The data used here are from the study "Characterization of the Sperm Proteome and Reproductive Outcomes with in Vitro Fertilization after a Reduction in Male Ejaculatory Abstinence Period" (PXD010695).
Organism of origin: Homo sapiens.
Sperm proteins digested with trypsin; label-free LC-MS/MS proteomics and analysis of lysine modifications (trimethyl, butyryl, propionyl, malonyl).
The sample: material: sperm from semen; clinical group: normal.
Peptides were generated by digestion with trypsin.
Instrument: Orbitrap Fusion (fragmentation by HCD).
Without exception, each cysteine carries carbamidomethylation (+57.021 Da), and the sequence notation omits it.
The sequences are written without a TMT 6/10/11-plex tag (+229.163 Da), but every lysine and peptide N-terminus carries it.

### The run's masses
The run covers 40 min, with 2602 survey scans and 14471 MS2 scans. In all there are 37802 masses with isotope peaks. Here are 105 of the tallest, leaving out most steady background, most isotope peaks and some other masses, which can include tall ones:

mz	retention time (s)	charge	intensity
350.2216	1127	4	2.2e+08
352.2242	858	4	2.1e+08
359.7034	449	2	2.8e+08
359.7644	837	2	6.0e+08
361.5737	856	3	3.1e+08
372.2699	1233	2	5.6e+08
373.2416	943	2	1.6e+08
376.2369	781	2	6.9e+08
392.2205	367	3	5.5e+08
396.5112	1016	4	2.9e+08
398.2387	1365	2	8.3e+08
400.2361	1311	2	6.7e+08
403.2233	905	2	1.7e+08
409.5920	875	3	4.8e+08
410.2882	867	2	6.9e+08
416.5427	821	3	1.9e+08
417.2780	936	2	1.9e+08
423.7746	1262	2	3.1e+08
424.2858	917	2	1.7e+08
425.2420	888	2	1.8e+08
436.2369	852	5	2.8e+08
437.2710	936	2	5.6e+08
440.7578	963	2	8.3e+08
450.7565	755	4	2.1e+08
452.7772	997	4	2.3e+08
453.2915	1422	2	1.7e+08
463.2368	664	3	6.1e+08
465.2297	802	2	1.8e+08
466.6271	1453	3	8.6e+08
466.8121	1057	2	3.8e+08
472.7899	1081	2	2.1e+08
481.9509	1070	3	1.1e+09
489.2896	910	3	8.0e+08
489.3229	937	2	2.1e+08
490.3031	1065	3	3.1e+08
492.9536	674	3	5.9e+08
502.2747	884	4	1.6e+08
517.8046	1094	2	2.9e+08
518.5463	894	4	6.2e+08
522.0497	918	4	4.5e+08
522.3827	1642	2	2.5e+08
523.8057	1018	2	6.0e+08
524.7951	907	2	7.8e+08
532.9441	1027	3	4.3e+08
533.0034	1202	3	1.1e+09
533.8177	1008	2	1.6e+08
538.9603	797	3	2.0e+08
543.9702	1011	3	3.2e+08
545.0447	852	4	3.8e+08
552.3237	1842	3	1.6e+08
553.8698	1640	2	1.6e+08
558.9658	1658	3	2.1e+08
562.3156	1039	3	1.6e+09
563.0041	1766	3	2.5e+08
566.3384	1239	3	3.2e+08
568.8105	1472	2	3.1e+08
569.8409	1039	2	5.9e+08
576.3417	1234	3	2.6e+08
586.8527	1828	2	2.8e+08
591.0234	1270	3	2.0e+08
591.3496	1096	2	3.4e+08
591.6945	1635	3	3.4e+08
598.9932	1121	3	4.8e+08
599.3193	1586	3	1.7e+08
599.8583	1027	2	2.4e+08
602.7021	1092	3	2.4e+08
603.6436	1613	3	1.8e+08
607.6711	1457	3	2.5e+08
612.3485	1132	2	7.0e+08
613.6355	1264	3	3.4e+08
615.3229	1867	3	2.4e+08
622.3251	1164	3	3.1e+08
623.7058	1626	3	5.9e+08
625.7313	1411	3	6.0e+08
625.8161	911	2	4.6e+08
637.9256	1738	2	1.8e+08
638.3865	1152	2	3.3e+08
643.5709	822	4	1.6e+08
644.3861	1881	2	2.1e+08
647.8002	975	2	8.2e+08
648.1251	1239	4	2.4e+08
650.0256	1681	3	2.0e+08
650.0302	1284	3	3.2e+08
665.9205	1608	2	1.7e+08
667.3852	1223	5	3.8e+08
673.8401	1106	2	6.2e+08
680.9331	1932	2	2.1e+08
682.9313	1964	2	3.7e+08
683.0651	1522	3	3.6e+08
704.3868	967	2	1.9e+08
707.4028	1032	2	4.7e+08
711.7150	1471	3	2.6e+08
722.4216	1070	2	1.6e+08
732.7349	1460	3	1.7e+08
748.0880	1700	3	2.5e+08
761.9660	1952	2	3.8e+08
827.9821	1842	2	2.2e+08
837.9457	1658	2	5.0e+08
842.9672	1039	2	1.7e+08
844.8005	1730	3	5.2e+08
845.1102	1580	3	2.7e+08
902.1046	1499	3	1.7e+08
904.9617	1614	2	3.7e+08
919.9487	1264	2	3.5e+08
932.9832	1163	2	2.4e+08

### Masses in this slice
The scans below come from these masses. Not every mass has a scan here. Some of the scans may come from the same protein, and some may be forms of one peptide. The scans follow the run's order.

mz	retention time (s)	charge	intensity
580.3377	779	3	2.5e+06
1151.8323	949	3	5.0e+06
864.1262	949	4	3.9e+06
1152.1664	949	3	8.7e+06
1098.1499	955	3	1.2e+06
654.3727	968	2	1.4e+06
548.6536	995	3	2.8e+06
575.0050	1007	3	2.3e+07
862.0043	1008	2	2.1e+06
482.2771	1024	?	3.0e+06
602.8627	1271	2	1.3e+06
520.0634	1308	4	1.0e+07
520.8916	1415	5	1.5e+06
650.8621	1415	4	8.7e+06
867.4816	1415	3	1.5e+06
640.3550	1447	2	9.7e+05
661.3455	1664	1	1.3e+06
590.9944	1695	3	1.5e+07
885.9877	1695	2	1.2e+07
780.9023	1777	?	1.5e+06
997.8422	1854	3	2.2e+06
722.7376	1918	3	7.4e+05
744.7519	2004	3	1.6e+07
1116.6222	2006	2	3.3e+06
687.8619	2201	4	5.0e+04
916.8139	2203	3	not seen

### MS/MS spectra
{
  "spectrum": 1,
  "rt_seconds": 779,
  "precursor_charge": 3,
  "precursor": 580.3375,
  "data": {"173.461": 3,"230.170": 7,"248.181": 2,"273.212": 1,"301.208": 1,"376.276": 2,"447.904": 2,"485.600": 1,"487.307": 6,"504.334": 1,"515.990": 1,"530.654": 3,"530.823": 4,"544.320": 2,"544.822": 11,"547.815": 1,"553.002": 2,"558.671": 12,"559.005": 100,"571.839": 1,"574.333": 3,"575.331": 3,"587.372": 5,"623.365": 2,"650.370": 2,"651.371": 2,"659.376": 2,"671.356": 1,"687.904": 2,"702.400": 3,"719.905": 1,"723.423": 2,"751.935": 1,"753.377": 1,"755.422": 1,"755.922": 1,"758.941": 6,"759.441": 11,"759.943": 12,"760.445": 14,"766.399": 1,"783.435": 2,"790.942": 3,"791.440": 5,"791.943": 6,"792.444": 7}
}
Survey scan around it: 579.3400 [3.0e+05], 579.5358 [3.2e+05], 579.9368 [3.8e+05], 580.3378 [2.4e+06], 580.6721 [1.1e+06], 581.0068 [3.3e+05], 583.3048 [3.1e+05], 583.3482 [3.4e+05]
Interpreted peaks: y1 at 376.276; y2 at 504.334; y3 at 651.371; y4 at 766.399; y8^2+ at 719.905; b1 at 301.208; b5^2+ at 487.307; b6^2+ at 544.822; y3-CH4SO at 587.372; y4-CH4SO at 702.400; y8-CH4SO^2+ at 687.904; a1 at 273.212; precursor-CH4SO^3+ at 559.005; precursor-H2O^3+ at 574.333; cleaved tag at 230.170
Candidate: ATVKDDM(ox)QK
Match confidence: strong
Protein: Enkurin (ENKUR, Q8TC29)

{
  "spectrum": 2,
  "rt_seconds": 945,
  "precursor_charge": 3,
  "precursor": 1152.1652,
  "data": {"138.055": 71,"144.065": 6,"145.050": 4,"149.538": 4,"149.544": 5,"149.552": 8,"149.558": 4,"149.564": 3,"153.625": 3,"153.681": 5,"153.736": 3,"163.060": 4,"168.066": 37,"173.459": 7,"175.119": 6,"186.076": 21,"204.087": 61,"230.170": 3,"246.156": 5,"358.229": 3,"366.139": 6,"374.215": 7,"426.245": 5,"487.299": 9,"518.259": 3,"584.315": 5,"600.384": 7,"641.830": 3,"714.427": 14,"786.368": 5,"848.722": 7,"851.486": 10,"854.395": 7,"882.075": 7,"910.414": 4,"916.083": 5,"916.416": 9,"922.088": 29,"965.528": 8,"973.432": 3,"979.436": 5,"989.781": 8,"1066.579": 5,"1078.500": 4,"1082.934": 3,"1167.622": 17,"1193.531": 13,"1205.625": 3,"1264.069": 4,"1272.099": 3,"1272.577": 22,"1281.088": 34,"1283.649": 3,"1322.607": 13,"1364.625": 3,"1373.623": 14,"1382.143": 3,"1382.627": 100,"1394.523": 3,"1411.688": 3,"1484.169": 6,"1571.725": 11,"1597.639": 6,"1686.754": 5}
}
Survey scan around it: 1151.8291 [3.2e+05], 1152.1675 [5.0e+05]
Interpreted peaks: y1 at 175.119; y2 at 246.156; y3 at 374.215; y4 at 487.299; y5 at 600.384; y6 at 714.427; y7 at 851.486; y7^2+ at 426.245; y8 at 965.528; y9 at 1066.579; y10 at 1167.622; y10^2+ at 584.315; y11^2+ at 641.830; y12 at 1411.688; y13 at 1571.725; y13^2+ at 786.368; y14 at 1686.754; b2 at 358.229; b3 at 518.259; b8-NH3 at 973.432; oxonium HexNAc fragment at 138.055; oxonium HexNAc fragment at 144.065; oxonium HexNAc-2H2O at 168.066; oxonium HexNAc-H2O at 186.076; oxonium HexNAc at 204.087; oxonium HexHexNAc at 366.139; Y0^3+ at 854.395; Y1^3+ at 922.088; Y2^3+ at 989.781; Y0^2+ at 1281.088; Y1^2+ at 1382.627; Y2^2+ at 1484.169; cleaved tag at 230.170
Candidate: GACN(HexNAc2Hex3)GSVDCEDTTNHNILQAR picked at isotope +1
Match confidence: strong
Protein: Zona pellucida-binding protein 2 (ZPBP2, Q6X784)

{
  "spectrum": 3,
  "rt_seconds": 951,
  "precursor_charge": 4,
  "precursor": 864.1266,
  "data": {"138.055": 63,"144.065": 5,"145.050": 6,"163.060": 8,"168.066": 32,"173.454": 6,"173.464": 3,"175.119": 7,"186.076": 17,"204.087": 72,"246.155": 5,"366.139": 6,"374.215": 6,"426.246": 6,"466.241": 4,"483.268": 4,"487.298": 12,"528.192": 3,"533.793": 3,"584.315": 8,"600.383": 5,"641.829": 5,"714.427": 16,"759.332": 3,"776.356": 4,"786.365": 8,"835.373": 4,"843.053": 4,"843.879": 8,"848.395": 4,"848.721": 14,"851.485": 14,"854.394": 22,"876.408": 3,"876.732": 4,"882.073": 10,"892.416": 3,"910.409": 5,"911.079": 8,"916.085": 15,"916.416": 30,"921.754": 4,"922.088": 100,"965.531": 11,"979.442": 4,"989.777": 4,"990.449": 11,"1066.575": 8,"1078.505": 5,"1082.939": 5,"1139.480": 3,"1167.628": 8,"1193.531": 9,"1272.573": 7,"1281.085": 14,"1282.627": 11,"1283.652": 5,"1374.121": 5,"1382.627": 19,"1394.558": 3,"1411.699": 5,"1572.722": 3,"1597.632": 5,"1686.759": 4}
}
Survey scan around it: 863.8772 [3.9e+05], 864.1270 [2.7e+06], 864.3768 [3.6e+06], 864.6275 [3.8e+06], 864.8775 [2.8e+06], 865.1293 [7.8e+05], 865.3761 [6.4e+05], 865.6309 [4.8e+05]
Interpreted peaks: y1 at 175.119; y2 at 246.155; y3 at 374.215; y4 at 487.298; y5 at 600.383; y6 at 714.427; y7 at 851.485; y7^2+ at 426.246; y8 at 965.531; y8^2+ at 483.268; y9 at 1066.575; y9^2+ at 533.793; y10 at 1167.628; y10^2+ at 584.315; y11^2+ at 641.829; y12 at 1411.699; y13^2+ at 786.365; y14 at 1686.759; y14^2+ at 843.879; b6 at 776.356; b8 at 990.449; b11 at 1394.558; y14-NH3^2+ at 835.373; b6-NH3 at 759.332; oxonium HexNAc fragment at 138.055; oxonium HexNAc fragment at 144.065; oxonium HexNAc-2H2O at 168.066; oxonium HexNAc-H2O at 186.076; oxonium HexNAc at 204.087; oxonium HexHexNAc at 366.139; oxonium Hex2HexNAc at 528.192; Y0^3+ at 854.394; Y1^3+ at 922.088; Y2^3+ at 989.777; Y0^2+ at 1281.085; Y1^2+ at 1382.627
Candidate: GACN(HexNAc2Hex3)GSVDCEDTTNHNILQAR
Match confidence: strong
Protein: Zona pellucida-binding protein 2 (ZPBP2, Q6X784)

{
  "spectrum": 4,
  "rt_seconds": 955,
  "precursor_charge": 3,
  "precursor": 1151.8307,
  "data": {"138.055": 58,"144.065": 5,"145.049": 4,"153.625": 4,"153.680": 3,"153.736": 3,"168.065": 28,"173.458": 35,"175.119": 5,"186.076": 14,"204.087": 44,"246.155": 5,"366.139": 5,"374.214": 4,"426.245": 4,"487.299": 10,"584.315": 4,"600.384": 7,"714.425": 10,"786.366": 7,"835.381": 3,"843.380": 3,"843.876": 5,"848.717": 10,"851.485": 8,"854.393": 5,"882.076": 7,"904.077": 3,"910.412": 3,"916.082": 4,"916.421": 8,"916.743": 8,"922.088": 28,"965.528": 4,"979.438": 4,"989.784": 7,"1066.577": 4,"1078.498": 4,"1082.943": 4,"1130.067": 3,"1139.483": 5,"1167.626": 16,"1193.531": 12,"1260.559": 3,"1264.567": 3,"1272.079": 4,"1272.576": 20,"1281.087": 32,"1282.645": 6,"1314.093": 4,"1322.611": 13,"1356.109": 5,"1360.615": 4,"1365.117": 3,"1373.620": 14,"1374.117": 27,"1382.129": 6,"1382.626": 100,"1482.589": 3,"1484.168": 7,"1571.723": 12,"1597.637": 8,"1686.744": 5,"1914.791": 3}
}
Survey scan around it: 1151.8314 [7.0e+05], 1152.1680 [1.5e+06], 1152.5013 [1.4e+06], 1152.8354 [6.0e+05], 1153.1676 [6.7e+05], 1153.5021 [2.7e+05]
Interpreted peaks: y1 at 175.119; y2 at 246.155; y3 at 374.214; y4 at 487.299; y5 at 600.384; y6 at 714.425; y7 at 851.485; y7^2+ at 426.245; y8 at 965.528; y9 at 1066.577; y10 at 1167.626; y10^2+ at 584.315; y11 at 1282.645; y13 at 1571.723; y13^2+ at 786.366; y14 at 1686.744; y14^2+ at 843.876; oxonium HexNAc fragment at 138.055; oxonium HexNAc fragment at 144.065; oxonium HexNAc-2H2O at 168.065; oxonium HexNAc-H2O at 186.076; oxonium HexNAc at 204.087; oxonium HexHexNAc at 366.139; Y0^3+ at 854.393; Y1^3+ at 922.088; Y2^3+ at 989.784; Y0^2+ at 1281.087; Y1^2+ at 1382.626; Y2^2+ at 1484.168
Candidate: GACN(HexNAc2Hex3)GSVDCEDTTNHNILQAR
Match confidence: strong
Protein: Zona pellucida-binding protein 2 (ZPBP2, Q6X784)

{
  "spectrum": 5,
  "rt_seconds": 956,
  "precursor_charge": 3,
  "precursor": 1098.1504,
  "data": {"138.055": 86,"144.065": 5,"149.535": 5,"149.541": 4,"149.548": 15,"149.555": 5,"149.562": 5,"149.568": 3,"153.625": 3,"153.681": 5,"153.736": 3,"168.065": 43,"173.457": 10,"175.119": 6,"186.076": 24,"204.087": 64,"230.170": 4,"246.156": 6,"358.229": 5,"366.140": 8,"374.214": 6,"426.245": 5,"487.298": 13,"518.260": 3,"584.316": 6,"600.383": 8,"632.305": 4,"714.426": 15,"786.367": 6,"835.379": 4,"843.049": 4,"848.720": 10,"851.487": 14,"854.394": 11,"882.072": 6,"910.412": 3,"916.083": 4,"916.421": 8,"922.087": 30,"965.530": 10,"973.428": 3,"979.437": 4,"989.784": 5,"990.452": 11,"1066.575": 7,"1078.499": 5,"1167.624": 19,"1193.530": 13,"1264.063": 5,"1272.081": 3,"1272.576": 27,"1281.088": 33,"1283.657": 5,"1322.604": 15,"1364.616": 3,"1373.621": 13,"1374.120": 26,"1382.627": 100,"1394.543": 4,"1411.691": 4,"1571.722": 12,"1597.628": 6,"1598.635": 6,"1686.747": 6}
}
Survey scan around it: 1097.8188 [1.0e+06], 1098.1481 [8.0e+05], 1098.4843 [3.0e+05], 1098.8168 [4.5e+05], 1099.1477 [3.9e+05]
Interpreted peaks: y1 at 175.119; y2 at 246.156; y3 at 374.214; y4 at 487.298; y5 at 600.383; y6 at 714.426; y7 at 851.487; y7^2+ at 426.245; y8 at 965.530; y9 at 1066.575; y10 at 1167.624; y10^2+ at 584.316; y12 at 1411.691; y13 at 1571.722; y13^2+ at 786.367; y14 at 1686.747; b2 at 358.229; b3 at 518.260; b4 at 632.305; b8 at 990.452; b11 at 1394.543; b8-NH3 at 973.428; oxonium HexNAc fragment at 138.055; oxonium HexNAc fragment at 144.065; oxonium HexNAc-2H2O at 168.065; oxonium HexNAc-H2O at 186.076; oxonium HexNAc at 204.087; oxonium HexHexNAc at 366.140; Y0^3+ at 854.394; Y1^3+ at 922.087; Y2^3+ at 989.784; Y0^2+ at 1281.088; Y1^2+ at 1382.627; cleaved tag at 230.170
Candidate: GACN(HexNAc2Hex2)GSVDCEDTTNHNILQAR picked at isotope +1
Match confidence: strong
Protein: Zona pellucida-binding protein 2 (ZPBP2, Q6X784)

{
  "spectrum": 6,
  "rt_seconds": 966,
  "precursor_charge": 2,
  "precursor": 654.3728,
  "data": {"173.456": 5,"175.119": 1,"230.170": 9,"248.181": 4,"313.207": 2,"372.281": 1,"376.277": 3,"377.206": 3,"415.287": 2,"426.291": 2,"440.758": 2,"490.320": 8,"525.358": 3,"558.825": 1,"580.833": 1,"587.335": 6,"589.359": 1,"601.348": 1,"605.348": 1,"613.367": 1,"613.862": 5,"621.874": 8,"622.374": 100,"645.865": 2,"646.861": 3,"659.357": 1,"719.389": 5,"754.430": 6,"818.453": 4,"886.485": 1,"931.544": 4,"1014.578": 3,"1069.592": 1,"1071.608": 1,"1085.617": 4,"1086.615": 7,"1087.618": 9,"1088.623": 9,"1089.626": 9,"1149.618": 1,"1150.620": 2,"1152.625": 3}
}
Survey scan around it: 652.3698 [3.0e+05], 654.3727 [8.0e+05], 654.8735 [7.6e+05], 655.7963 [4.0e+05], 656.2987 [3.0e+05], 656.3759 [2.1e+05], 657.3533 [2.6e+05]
Interpreted peaks: y1 at 376.277; y2 at 490.320; y3 at 605.348; y4 at 719.389; y5 at 818.453; y6 at 931.544; b1 at 377.206; b3 at 589.359; y3-H2O at 587.335; b2-CH4SO at 426.291; b3-CH4SO at 525.358; b5-CH4SO at 754.430; precursor-CH4SO^2+ at 622.374; precursor-NH3^2+ at 645.865; cleaved tag at 230.170
Candidate: M(ox)LVNDNK
Match confidence: strong
Protein: EF-hand domain-containing protein 1 (EFHC1, Q5JVL4)

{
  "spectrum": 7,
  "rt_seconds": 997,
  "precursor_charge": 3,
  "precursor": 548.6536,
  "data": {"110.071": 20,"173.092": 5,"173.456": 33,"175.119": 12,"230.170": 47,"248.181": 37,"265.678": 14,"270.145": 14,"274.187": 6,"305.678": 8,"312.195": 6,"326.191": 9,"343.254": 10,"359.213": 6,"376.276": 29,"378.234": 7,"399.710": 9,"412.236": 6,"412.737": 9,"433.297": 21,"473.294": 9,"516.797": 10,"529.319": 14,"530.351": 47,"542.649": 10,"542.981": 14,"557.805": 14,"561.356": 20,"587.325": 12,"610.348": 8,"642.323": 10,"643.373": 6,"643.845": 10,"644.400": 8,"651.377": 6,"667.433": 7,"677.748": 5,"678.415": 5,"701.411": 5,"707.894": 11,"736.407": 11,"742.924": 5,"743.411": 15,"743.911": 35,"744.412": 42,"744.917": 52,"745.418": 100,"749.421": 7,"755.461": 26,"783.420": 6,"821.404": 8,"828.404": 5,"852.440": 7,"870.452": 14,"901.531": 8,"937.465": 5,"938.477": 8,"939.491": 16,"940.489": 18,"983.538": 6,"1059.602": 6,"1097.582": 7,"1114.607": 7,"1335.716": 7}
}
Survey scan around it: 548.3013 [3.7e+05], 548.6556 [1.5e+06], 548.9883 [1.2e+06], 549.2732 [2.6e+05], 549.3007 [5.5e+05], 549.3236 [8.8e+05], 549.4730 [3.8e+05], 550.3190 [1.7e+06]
Interpreted peaks: y1 at 376.276; y2 at 433.297; y3 at 530.351; y3^2+ at 265.678; y4 at 644.400; y7 at 901.531; y8^2+ at 529.319; y10^2+ at 643.373; b1 at 359.213; b3 at 587.325; b8 at 1114.607; b8^2+ at 557.805; b5-NH3 at 783.420; b6-NH3 at 870.452; b7-NH3 at 983.538; b8-NH3 at 1097.582; precursor-H2O^3+ at 542.649; precursor-NH3^3+ at 542.981; cleaved tag at 230.170
Candidate: EIDRGSLNPGK
Match confidence: very strong
Protein: Hexokinase-1 (HK1, P19367)

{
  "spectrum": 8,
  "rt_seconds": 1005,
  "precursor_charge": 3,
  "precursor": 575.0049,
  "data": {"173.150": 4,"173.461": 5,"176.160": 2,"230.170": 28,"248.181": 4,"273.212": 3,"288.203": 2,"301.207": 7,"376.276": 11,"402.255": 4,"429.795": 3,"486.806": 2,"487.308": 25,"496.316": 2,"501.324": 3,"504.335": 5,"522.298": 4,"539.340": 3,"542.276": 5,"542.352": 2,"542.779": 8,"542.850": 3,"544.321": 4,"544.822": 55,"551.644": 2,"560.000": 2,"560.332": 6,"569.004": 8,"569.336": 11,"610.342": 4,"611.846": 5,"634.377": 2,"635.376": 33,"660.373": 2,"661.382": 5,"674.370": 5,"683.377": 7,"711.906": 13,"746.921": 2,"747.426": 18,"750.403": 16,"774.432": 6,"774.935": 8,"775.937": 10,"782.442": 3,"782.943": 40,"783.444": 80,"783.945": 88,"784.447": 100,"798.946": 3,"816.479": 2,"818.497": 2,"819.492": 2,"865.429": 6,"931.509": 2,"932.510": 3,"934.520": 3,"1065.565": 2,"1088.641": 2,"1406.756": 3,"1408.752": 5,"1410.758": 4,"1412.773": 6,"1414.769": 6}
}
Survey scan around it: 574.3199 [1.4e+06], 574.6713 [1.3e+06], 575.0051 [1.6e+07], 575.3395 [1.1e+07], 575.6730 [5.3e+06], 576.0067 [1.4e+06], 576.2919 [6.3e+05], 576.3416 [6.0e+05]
Relative to scan 1, this peptide measures about 16.00 Da lighter. Recurring here: scan 1's b1, b5^2+, b6^2+, y1 and y2. Moved by the same mass, divided by the ion's charge: that scan's y3 to 635.376, y4 to 750.403, y8^2+ to 711.906.
Interpreted peaks: y1 at 376.276; y2 at 504.335; y3 at 635.376; y4 at 750.403; y5 at 865.429; y6^2+ at 611.846; y7^2+ at 661.382; y8^2+ at 711.906; b1 at 301.207; b2 at 402.255; b3 at 501.324; b4^2+ at 429.795; b5^2+ at 487.308; b6 at 1088.641; b6^2+ at 544.822; b7^2+ at 610.342; b8^2+ at 674.370; a1 at 273.212; precursor-H2O^3+ at 569.004; precursor-NH3^3+ at 569.336; cleaved tag at 230.170
Candidate: ATVKDDMQK
Match confidence: very strong
Protein: Enkurin (ENKUR, Q8TC29)

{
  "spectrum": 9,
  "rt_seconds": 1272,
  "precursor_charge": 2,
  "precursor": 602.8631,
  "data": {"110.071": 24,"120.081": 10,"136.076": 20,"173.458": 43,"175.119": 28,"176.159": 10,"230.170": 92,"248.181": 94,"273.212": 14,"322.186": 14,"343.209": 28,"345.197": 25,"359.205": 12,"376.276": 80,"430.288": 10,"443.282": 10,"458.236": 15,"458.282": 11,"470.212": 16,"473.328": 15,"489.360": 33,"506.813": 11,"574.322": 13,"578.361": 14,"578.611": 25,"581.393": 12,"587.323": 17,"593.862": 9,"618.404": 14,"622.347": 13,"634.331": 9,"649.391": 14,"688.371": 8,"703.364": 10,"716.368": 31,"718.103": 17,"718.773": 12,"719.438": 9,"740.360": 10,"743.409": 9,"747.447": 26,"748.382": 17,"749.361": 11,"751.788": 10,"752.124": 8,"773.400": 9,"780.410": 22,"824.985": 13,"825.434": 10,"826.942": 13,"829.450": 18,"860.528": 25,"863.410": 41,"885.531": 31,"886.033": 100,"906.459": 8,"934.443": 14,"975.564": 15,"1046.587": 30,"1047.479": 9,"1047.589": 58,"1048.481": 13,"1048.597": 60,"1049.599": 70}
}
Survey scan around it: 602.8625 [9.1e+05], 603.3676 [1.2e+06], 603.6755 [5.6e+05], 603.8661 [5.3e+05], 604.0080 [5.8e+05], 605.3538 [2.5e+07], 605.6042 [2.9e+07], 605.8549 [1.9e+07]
Interpreted peaks: y1 at 376.276; y2 at 489.360; y5 at 747.447; y6 at 860.528; b1 at 345.197; b2 at 458.282; b5 at 716.368; b6 at 829.450; a2 at 430.288; precursor-H2O^2+ at 593.862; cleaved tag at 230.170
Candidate: DLGNSIK
Match confidence: moderate
Protein: Kinase suppressor of Ras 2 (KSR2, Q6VAB6), if the peptide is right

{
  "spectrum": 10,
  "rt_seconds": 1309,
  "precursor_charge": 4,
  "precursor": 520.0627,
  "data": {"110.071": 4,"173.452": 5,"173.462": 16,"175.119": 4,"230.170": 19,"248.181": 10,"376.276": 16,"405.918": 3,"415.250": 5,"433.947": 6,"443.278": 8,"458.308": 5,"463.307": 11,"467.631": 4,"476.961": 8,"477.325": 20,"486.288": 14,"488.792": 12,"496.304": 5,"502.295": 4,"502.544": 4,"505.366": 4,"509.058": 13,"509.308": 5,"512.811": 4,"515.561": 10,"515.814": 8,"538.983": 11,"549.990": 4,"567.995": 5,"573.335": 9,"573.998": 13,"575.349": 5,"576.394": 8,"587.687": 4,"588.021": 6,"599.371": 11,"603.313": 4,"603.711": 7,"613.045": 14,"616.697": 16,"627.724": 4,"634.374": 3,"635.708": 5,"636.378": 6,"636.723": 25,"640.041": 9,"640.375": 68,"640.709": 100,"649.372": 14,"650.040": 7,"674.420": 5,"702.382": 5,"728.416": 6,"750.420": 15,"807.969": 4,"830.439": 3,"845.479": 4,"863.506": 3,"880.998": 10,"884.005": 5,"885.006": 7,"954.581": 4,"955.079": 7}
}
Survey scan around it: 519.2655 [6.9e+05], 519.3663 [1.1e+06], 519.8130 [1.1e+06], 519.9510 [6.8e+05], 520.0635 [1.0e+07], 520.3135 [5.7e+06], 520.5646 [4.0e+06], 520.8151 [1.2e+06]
Interpreted peaks: nothing assigned
Candidate: not identified

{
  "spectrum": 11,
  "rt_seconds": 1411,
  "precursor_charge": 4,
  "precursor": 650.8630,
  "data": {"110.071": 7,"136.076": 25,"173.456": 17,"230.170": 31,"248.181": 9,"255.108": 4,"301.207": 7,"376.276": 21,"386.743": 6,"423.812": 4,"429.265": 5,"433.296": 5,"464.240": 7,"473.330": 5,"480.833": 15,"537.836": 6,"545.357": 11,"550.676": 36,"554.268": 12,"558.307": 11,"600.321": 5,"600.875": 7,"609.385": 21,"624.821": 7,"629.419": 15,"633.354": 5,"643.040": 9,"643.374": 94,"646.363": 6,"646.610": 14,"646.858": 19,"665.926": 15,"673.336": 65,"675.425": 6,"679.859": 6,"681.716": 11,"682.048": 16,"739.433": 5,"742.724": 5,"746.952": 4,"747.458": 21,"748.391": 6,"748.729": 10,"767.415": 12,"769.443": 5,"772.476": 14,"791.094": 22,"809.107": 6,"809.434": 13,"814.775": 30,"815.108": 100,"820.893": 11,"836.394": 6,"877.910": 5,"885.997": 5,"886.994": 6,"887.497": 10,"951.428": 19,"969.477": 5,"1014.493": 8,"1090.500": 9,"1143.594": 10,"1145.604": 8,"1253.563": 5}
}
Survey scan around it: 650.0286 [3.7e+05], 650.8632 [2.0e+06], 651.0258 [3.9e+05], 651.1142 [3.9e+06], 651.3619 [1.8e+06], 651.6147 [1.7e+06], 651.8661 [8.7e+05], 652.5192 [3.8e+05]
Interpreted peaks: y1 at 376.276; y3^2+ at 423.812; y4^2+ at 480.833; y5^2+ at 545.357; y6^2+ at 609.385; y7^2+ at 665.926; y8^2+ at 747.458; y9^3+ at 550.676; y11^3+ at 643.374; y12^3+ at 681.716; y14^3+ at 767.415; b1 at 301.207; b2 at 429.265; b3 at 558.307; b4 at 673.336; b5 at 836.394; b6 at 951.428; b7^2+ at 554.268; b11^2+ at 820.893; b12^2+ at 877.910; y6-NH3^2+ at 600.875; b7-NH3 at 1090.500; b8-NH3 at 1253.563; precursor-H2O^4+ at 646.363; precursor-NH3^4+ at 646.610; imm(Y) at 136.076; cleaved tag at 230.170; precursor-NH3^4+ isotope at 646.858; y12^3+ isotope at 682.048
Candidate: AQEDYDRYIQENLKK
Match confidence: very strong
Protein: Enkurin (ENKUR, Q8TC29)

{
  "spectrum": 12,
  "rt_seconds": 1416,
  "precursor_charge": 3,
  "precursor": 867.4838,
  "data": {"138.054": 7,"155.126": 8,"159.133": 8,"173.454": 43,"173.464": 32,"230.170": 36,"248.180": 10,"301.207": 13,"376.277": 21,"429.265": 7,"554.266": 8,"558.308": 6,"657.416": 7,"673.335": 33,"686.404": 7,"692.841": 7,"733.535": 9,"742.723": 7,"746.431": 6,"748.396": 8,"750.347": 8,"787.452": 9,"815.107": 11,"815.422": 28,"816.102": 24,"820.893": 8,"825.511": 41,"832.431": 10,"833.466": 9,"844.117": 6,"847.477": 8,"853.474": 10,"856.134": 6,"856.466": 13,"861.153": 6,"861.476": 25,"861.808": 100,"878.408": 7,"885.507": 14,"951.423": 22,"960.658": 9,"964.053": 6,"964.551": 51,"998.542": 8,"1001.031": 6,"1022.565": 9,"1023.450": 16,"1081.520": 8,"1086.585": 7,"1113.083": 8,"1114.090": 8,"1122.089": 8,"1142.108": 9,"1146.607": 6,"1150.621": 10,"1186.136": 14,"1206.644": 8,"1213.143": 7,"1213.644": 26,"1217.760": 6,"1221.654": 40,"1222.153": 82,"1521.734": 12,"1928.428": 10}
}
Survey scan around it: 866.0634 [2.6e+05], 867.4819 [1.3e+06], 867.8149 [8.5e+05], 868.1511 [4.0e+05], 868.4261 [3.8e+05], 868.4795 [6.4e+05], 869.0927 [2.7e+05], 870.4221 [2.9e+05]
The same neutral mass as scan 11, at another charge and at about the same time. Recurring here: that scan's b1, b2, b3, b4, b6, b7^2+, b11^2+ and y1.
Interpreted peaks: y1 at 376.277; y2 at 733.535; y4 at 960.658; y6 at 1217.760; y9^2+ at 825.511; y11^2+ at 964.551; y13^2+ at 1086.585; y14^2+ at 1150.621; b1 at 301.207; b2 at 429.265; b3 at 558.308; b4 at 673.335; b6 at 951.423; b7^2+ at 554.266; b11^2+ at 820.893; b14^2+ at 1113.083; y7-NH3^2+ at 657.416; y14-NH3^2+ at 1142.108; precursor-H2O^3+ at 861.476; precursor-NH3^3+ at 861.808; cleaved tag at 230.170
Candidate: AQEDYDRYIQENLKK
Match confidence: very strong
Protein: Enkurin (ENKUR, Q8TC29)

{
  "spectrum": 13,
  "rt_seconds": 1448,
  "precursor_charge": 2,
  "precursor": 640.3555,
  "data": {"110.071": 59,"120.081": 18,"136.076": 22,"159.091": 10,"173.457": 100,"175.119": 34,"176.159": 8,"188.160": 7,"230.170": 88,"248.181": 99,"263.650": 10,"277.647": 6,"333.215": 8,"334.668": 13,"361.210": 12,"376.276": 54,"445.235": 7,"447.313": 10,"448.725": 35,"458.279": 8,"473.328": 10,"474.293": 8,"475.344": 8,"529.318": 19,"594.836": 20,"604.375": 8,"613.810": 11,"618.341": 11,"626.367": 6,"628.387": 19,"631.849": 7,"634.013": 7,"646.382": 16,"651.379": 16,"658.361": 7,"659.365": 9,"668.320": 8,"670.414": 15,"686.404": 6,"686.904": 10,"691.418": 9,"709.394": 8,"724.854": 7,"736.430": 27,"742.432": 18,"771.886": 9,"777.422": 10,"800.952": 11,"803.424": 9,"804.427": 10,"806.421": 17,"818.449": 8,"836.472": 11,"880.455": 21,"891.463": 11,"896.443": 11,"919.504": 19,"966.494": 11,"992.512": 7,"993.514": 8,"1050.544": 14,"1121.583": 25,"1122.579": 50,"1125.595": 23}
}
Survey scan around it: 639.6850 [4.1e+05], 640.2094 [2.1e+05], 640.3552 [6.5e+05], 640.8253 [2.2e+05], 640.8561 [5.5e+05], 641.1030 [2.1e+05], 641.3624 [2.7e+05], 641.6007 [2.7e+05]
Interpreted peaks: y1 at 175.119; y7 at 806.421; y8 at 919.504; b1 at 361.210; b2 at 474.293; b4 at 646.382; b5 at 777.422; b6 at 891.463; b7 at 992.512; a1 at 333.215; precursor-NH3^2+ at 631.849; cleaved tag at 230.170; b7 isotope at 993.514
Candidate: MITAMNTIR
Match confidence: strong
Protein: Kelch-like ECH-associated protein 1 (KEAP1, Q14145)

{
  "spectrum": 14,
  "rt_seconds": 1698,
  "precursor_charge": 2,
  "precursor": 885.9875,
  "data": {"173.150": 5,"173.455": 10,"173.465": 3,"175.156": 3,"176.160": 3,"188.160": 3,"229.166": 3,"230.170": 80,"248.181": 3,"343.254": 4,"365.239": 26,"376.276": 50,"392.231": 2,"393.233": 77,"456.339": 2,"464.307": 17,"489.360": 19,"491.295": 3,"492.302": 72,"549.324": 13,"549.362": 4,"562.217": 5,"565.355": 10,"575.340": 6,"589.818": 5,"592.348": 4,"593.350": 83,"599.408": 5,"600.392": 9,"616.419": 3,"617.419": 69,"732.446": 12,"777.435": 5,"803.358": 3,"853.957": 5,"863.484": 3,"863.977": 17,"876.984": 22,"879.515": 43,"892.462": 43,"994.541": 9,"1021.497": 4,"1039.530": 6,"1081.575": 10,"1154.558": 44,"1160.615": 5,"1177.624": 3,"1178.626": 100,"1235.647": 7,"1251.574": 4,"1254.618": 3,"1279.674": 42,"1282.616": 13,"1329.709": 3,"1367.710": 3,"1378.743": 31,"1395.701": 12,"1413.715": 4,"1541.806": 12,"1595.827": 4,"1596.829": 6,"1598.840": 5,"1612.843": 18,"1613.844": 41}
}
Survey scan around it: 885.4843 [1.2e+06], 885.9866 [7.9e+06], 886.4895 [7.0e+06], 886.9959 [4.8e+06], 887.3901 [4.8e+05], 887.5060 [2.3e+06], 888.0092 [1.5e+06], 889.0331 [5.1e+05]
Interpreted peaks: y1 at 376.276; y2 at 489.360; y3 at 617.419; y4 at 732.446; y5 at 879.515; y6 at 994.541; y7 at 1081.575; y8 at 1178.626; y8^2+ at 589.818; y9 at 1279.674; y10 at 1378.743; b1 at 393.233; b2 at 492.302; b3 at 593.350; b5 at 777.435; b6 at 892.462; b7 at 1039.530; b8 at 1154.558; b9 at 1282.616; b10 at 1395.701; y3-H2O at 599.408; y3-NH3 at 600.392; y8-H2O at 1160.615; b3-H2O at 575.340; a1 at 365.239; a2 at 464.307; a3 at 565.355; a9 at 1254.618; a10 at 1367.710; precursor-H2O^2+ at 876.984; internal PSDFD at 562.217; cleaved tag at 230.170
Candidate: YVTPSDFDQLK
Match confidence: very strong
Protein: EF-hand domain-containing protein 1 (EFHC1, Q5JVL4)

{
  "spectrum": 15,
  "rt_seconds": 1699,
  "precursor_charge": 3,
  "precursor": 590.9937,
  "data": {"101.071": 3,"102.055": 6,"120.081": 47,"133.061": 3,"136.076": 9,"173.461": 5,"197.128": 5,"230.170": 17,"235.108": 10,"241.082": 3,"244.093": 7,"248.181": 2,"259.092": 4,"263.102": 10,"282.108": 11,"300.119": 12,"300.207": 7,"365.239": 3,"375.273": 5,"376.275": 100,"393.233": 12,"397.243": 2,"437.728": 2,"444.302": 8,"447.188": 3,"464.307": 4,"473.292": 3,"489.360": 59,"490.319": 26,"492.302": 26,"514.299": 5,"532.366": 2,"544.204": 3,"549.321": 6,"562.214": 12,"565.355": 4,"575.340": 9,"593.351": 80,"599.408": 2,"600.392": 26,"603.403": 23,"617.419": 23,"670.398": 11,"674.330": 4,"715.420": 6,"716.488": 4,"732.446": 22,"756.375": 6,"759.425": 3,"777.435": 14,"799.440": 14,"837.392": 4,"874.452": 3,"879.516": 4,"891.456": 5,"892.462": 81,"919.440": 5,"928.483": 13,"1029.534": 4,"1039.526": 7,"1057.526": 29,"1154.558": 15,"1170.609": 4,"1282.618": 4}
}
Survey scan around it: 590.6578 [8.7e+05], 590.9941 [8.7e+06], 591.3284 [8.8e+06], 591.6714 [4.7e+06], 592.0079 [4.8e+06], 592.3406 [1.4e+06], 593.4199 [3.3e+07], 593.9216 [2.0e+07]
Same neutral mass as scan 14, in a different charge state and at about the same time. The peaks in common include that scan's b7, b8, b9, y1, y2, y3, y4 and y5.
Interpreted peaks: y1 at 376.275; y2 at 489.360; y3 at 617.419; y4 at 732.446; y5 at 879.516; b1 at 393.233; b2 at 492.302; b3 at 593.351; b5 at 777.435; b6 at 892.462; b7 at 1039.526; b8 at 1154.558; b9 at 1282.618; y3-H2O at 599.408; y3-NH3 at 600.392; y4-NH3 at 715.420; b3-H2O at 575.340; b5-H2O at 759.425; b6-H2O at 874.452; a1 at 365.239; a2 at 464.307; a3 at 565.355; internal DF-CO at 235.108; internal DQ at 244.093; internal DF at 263.102; internal PSD-H2O at 282.108; internal PSD at 300.119; internal PSDF at 447.188; internal PSDFD at 562.214; imm(Q) at 101.071; imm(F) at 120.081; imm(Y) at 136.076; cleaved tag at 230.170
Candidate: YVTPSDFDQLK
Match confidence: very strong
Protein: EF-hand domain-containing protein 1 (EFHC1, Q5JVL4)

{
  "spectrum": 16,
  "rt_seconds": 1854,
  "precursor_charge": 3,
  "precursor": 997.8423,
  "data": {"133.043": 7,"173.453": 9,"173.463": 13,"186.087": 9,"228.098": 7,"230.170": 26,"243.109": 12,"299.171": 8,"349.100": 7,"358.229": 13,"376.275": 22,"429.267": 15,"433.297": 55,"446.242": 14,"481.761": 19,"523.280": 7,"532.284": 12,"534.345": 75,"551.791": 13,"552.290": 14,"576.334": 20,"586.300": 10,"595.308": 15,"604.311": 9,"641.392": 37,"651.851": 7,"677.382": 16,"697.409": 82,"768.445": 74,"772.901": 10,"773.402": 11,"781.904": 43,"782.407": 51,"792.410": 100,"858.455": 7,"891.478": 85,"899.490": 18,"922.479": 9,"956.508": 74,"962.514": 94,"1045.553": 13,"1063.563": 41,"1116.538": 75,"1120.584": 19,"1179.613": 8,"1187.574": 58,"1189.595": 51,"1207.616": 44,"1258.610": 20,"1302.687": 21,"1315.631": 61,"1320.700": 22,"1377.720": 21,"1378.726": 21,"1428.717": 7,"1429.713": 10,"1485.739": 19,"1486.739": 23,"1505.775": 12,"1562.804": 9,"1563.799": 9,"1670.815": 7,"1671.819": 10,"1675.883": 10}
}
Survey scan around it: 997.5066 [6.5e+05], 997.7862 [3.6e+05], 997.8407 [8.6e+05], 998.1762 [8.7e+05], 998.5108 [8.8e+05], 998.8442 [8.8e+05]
Interpreted peaks: nothing assigned
Candidate: no reliable match

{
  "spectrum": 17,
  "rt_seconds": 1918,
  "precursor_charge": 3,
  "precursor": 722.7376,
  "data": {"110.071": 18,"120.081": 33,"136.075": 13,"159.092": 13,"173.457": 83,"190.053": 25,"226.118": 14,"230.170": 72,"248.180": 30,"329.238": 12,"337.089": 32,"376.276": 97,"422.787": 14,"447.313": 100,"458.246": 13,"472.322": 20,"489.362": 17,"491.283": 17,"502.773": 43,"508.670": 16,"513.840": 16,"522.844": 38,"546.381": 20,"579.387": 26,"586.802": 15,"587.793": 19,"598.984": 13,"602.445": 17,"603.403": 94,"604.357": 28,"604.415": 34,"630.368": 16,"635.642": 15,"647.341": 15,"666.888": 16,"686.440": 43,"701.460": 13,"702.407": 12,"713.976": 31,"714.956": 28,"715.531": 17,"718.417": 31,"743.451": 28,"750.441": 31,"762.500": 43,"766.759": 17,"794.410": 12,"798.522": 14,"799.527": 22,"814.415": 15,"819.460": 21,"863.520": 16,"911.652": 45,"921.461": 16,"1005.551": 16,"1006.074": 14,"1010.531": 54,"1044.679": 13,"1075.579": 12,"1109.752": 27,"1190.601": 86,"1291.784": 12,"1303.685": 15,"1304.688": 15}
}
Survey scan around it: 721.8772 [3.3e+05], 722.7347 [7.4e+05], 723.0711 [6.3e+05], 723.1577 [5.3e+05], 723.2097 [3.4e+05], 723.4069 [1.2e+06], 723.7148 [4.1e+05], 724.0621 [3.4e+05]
Interpreted peaks: y1 at 376.276; y2 at 447.313; y3 at 546.381; y4 at 603.403; y5 at 750.441; y6 at 863.520; b2 at 491.283; b4 at 718.417; b5 at 819.460; b8 at 1075.579; b9 at 1190.601; b10 at 1303.685; y5-CH4SO at 686.440; y6-CH4SO at 799.527; imm(F) at 120.081; cleaved tag at 230.170; b10 isotope at 1304.688
Candidate: NFINTNAADIIM(ox)GVAK
Match confidence: very strong
Protein: Enkurin (ENKUR, Q8TC29)

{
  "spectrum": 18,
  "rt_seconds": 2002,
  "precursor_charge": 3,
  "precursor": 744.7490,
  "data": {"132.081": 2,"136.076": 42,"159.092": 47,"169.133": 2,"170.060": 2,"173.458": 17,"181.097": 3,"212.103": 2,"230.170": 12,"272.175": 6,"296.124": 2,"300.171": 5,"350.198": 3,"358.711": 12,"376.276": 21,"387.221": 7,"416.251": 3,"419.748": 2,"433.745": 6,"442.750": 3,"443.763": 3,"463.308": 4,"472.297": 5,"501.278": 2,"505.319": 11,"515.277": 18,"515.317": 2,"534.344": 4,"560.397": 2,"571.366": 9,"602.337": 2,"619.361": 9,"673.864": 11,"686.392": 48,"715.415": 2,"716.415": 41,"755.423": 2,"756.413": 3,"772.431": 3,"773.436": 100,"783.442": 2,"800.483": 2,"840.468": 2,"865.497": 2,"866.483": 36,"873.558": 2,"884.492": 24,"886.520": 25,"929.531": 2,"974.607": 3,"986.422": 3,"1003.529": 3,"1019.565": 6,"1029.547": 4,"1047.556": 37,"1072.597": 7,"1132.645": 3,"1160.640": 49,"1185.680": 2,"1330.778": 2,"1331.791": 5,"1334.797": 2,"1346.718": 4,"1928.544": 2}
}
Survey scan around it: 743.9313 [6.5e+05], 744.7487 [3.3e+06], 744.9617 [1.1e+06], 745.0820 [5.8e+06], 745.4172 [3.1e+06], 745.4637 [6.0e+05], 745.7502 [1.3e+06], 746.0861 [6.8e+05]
Interpreted peaks: y1 at 376.276; y2 at 505.319; y3 at 619.361; y4 at 716.415; y4^2+ at 358.711; y5 at 773.436; y5^2+ at 387.221; y6 at 886.520; y6^2+ at 443.763; y7 at 1072.597; y8 at 1185.680; b2 at 472.297; b3 at 571.366; b4 at 686.392; b5 at 783.442; b6 at 884.492; b7 at 1047.556; b8 at 1160.640; b9 at 1346.718; y3-NH3 at 602.337; y4-NH3^2+ at 350.198; y5-H2O at 755.423; y5-NH3 at 756.413; b6-H2O at 866.483; b7-H2O at 1029.547; a7 at 1019.565; a8 at 1132.645; internal PN at 212.103; internal LW-CO at 272.175; internal LW at 300.171; imm(Y) at 136.076; imm(W) at 159.092; cleaved tag at 230.170
Candidate: EIVDPTYLWIGPNEK
Match confidence: very strong
Protein: Zona pellucida-binding protein 2 (ZPBP2, Q6X784)
Likely co-fragmented peptide: WVTALELAK (2+, m/z 744.96): b2 at 515.317; y3 at 560.397; b5 at 800.483; y6 at 873.558; b6 at 929.531; y7 at 974.607

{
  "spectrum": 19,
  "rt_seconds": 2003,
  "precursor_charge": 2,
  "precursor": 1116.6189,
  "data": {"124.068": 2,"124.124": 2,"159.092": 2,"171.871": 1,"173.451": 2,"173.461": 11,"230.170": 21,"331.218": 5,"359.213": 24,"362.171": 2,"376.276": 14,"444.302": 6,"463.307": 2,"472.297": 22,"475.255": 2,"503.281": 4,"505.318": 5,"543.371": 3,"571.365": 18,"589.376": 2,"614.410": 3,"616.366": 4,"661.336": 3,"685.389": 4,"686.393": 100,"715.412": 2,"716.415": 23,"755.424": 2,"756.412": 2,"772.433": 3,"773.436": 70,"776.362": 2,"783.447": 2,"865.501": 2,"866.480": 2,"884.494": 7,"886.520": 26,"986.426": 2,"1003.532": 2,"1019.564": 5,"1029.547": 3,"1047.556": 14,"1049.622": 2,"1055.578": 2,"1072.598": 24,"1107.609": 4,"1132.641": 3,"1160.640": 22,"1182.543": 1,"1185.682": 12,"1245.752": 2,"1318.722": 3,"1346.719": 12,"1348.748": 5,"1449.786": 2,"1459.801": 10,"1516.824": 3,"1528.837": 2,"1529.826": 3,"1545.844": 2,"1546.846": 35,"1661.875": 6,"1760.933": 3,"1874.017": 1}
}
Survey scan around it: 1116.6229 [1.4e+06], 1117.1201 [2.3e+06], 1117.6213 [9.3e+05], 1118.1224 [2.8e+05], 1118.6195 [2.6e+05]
The same neutral mass as scan 18, at another charge and at about the same time. Shared peaks include scan 18's b9, y1, y2, y4, y5, y6, y7 and y8.
Interpreted peaks: y1 at 376.276; y2 at 505.318; y4 at 716.415; y5 at 773.436; y6 at 886.520; y7 at 1072.598; y8 at 1185.682; y9 at 1348.748; y10 at 1449.786; y11 at 1546.846; y12 at 1661.875; y13 at 1760.933; y14 at 1874.017; b1 at 359.213; b2 at 472.297; b3 at 571.365; b4 at 686.393; b5 at 783.447; b6 at 884.494; b7 at 1047.556; b8 at 1160.640; b9 at 1346.719; b10 at 1459.801; b11 at 1516.824; y5-H2O at 755.424; y5-NH3 at 756.412; y7-NH3 at 1055.578; y11-H2O at 1528.837; y11-NH3 at 1529.826; b6-H2O at 866.480; b7-H2O at 1029.547; a1 at 331.218; a2 at 444.302; a3 at 543.371; a7 at 1019.564; a8 at 1132.641; a9 at 1318.722; precursor-H2O^2+ at 1107.609; internal PTY at 362.171; internal PTYL at 475.255; internal PTYLW at 661.336; imm(W) at 159.092; cleaved tag at 230.170
Candidate: EIVDPTYLWIGPNEK
Match confidence: very strong
Protein: Zona pellucida-binding protein 2 (ZPBP2, Q6X784)

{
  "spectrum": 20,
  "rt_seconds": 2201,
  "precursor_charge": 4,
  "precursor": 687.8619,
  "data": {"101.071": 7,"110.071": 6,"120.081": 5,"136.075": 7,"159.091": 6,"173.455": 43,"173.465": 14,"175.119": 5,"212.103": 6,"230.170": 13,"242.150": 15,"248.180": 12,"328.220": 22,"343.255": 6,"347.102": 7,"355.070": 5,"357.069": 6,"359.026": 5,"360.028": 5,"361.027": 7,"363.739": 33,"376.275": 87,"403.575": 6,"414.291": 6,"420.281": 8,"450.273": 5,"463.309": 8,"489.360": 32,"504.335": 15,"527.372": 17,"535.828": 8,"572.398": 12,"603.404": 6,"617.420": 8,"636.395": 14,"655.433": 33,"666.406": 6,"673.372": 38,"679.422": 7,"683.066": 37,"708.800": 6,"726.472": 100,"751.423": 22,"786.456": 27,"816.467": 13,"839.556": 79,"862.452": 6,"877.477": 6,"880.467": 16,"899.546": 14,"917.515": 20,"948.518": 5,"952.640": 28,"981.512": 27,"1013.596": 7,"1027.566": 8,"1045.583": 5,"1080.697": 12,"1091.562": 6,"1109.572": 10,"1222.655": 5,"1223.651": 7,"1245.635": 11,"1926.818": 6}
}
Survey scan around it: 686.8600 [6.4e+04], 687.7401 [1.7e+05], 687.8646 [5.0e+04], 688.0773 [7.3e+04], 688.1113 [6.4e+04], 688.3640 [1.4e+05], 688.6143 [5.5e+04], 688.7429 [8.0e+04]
Interpreted peaks: y1 at 376.275; y2 at 489.360; y3 at 603.404; y5 at 877.477; y6 at 948.518; b1 at 343.255; b4 at 673.372; b5 at 786.456; b6 at 899.546; b9 at 1245.635; internal CDA at 347.102; imm(Q) at 101.071; imm(W) at 159.091; cleaved tag at 230.170
Candidate: LSQDILCDALQQWACNNIK
Match confidence: very strong
Protein: Small membrane A-kinase anchor protein (C2orf88, Q9BSF0)

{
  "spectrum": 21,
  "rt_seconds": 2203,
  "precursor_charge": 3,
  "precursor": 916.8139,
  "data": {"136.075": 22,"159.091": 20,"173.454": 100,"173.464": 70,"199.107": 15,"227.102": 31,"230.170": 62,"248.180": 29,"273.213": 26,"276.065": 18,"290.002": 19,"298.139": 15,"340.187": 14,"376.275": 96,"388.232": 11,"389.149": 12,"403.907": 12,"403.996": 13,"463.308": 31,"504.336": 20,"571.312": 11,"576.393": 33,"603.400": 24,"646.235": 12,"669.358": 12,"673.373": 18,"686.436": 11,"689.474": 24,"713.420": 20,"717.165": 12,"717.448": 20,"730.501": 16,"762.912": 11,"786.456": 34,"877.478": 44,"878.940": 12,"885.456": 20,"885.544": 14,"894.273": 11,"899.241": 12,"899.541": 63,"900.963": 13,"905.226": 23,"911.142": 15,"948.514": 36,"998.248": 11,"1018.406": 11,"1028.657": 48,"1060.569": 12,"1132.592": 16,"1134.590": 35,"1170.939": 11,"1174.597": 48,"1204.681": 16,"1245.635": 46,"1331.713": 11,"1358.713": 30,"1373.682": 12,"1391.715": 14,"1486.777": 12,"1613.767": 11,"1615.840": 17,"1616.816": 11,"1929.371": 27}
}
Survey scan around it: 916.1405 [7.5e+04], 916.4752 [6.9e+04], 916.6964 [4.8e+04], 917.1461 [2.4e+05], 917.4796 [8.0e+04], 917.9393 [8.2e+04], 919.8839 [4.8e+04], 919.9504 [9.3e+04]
Same neutral mass as scan 20, in a different charge state and at about the same time. Recurring here: scan 20's b4, b5, b6, b9, y1, y3, y5 and y6.
Interpreted peaks: y1 at 376.275; y3 at 603.400; y4 at 717.448; y5 at 877.478; y6 at 948.514; y7 at 1134.590; b4 at 673.373; b5 at 786.456; b6 at 899.541; b8 at 1174.597; b9 at 1245.635; b10 at 1358.713; b11 at 1486.777; y9-NH3 at 1373.682; precursor-NH3^3+ at 911.142; internal LCD at 389.149; imm(W) at 159.091; cleaved tag at 230.170
Candidate: LSQDILCDALQQWACNNIK
Match confidence: very strong
Protein: Small membrane A-kinase anchor protein (C2orf88, Q9BSF0)

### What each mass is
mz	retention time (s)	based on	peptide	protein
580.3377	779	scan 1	ATVKDDM(ox)QK	ENKUR
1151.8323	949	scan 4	GACN(HexNAc2Hex3)GSVDCEDTTNHNILQAR	ZPBP2
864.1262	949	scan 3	GACN(HexNAc2Hex3)GSVDCEDTTNHNILQAR	ZPBP2
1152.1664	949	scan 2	GACN(HexNAc2Hex3)GSVDCEDTTNHNILQAR picked at isotope +1	ZPBP2
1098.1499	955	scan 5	GACN(HexNAc2Hex2)GSVDCEDTTNHNILQAR picked at isotope +1	ZPBP2
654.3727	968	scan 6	M(ox)LVNDNK	EFHC1
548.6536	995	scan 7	EIDRGSLNPGK	HK1
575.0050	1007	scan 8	ATVKDDMQK	ENKUR
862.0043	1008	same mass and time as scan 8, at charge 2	ATVKDDMQK	ENKUR
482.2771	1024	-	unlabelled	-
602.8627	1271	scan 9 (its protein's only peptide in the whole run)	DLGNSIK (uncertain)	KSR2, if the peptide is right (rests on one peptide)
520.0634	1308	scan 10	unlabelled	-
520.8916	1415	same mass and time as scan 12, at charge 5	AQEDYDRYIQENLKK	ENKUR
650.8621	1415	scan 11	AQEDYDRYIQENLKK	ENKUR
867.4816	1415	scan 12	AQEDYDRYIQENLKK	ENKUR
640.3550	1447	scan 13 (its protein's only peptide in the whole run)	MITAMNTIR	KEAP1 (rests on one peptide)
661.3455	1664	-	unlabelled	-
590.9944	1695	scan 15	YVTPSDFDQLK	EFHC1
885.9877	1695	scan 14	YVTPSDFDQLK	EFHC1
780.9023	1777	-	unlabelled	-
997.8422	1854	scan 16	unlabelled	-
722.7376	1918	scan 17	NFINTNAADIIM(ox)GVAK	ENKUR
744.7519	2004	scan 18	EIVDPTYLWIGPNEK	ZPBP2
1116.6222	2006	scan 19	EIVDPTYLWIGPNEK	ZPBP2
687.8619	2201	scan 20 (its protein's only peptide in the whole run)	LSQDILCDALQQWACNNIK	C2orf88 (rests on one peptide)
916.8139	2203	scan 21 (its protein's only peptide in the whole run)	LSQDILCDALQQWACNNIK	C2orf88 (rests on one peptide)

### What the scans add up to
- Scans 1, 8, 11, 12 and 17: 3 peptides of Enkurin (ENKUR, Q8TC29). These scans cover residues 33-41, 104-119 and 168-182 of its 256 residues.
- Scans 2, 3, 4, 5, 18 and 19: 2 peptides of Zona pellucida-binding protein 2 (ZPBP2, Q6X784). These scans cover residues 64-78 and 218-238 of its 338 residues.
- Scans 6, 14 and 15: 2 peptides of EF-hand domain-containing protein 1 (EFHC1, Q5JVL4). These scans cover residues 223-233 and 412-418 of its 640 residues.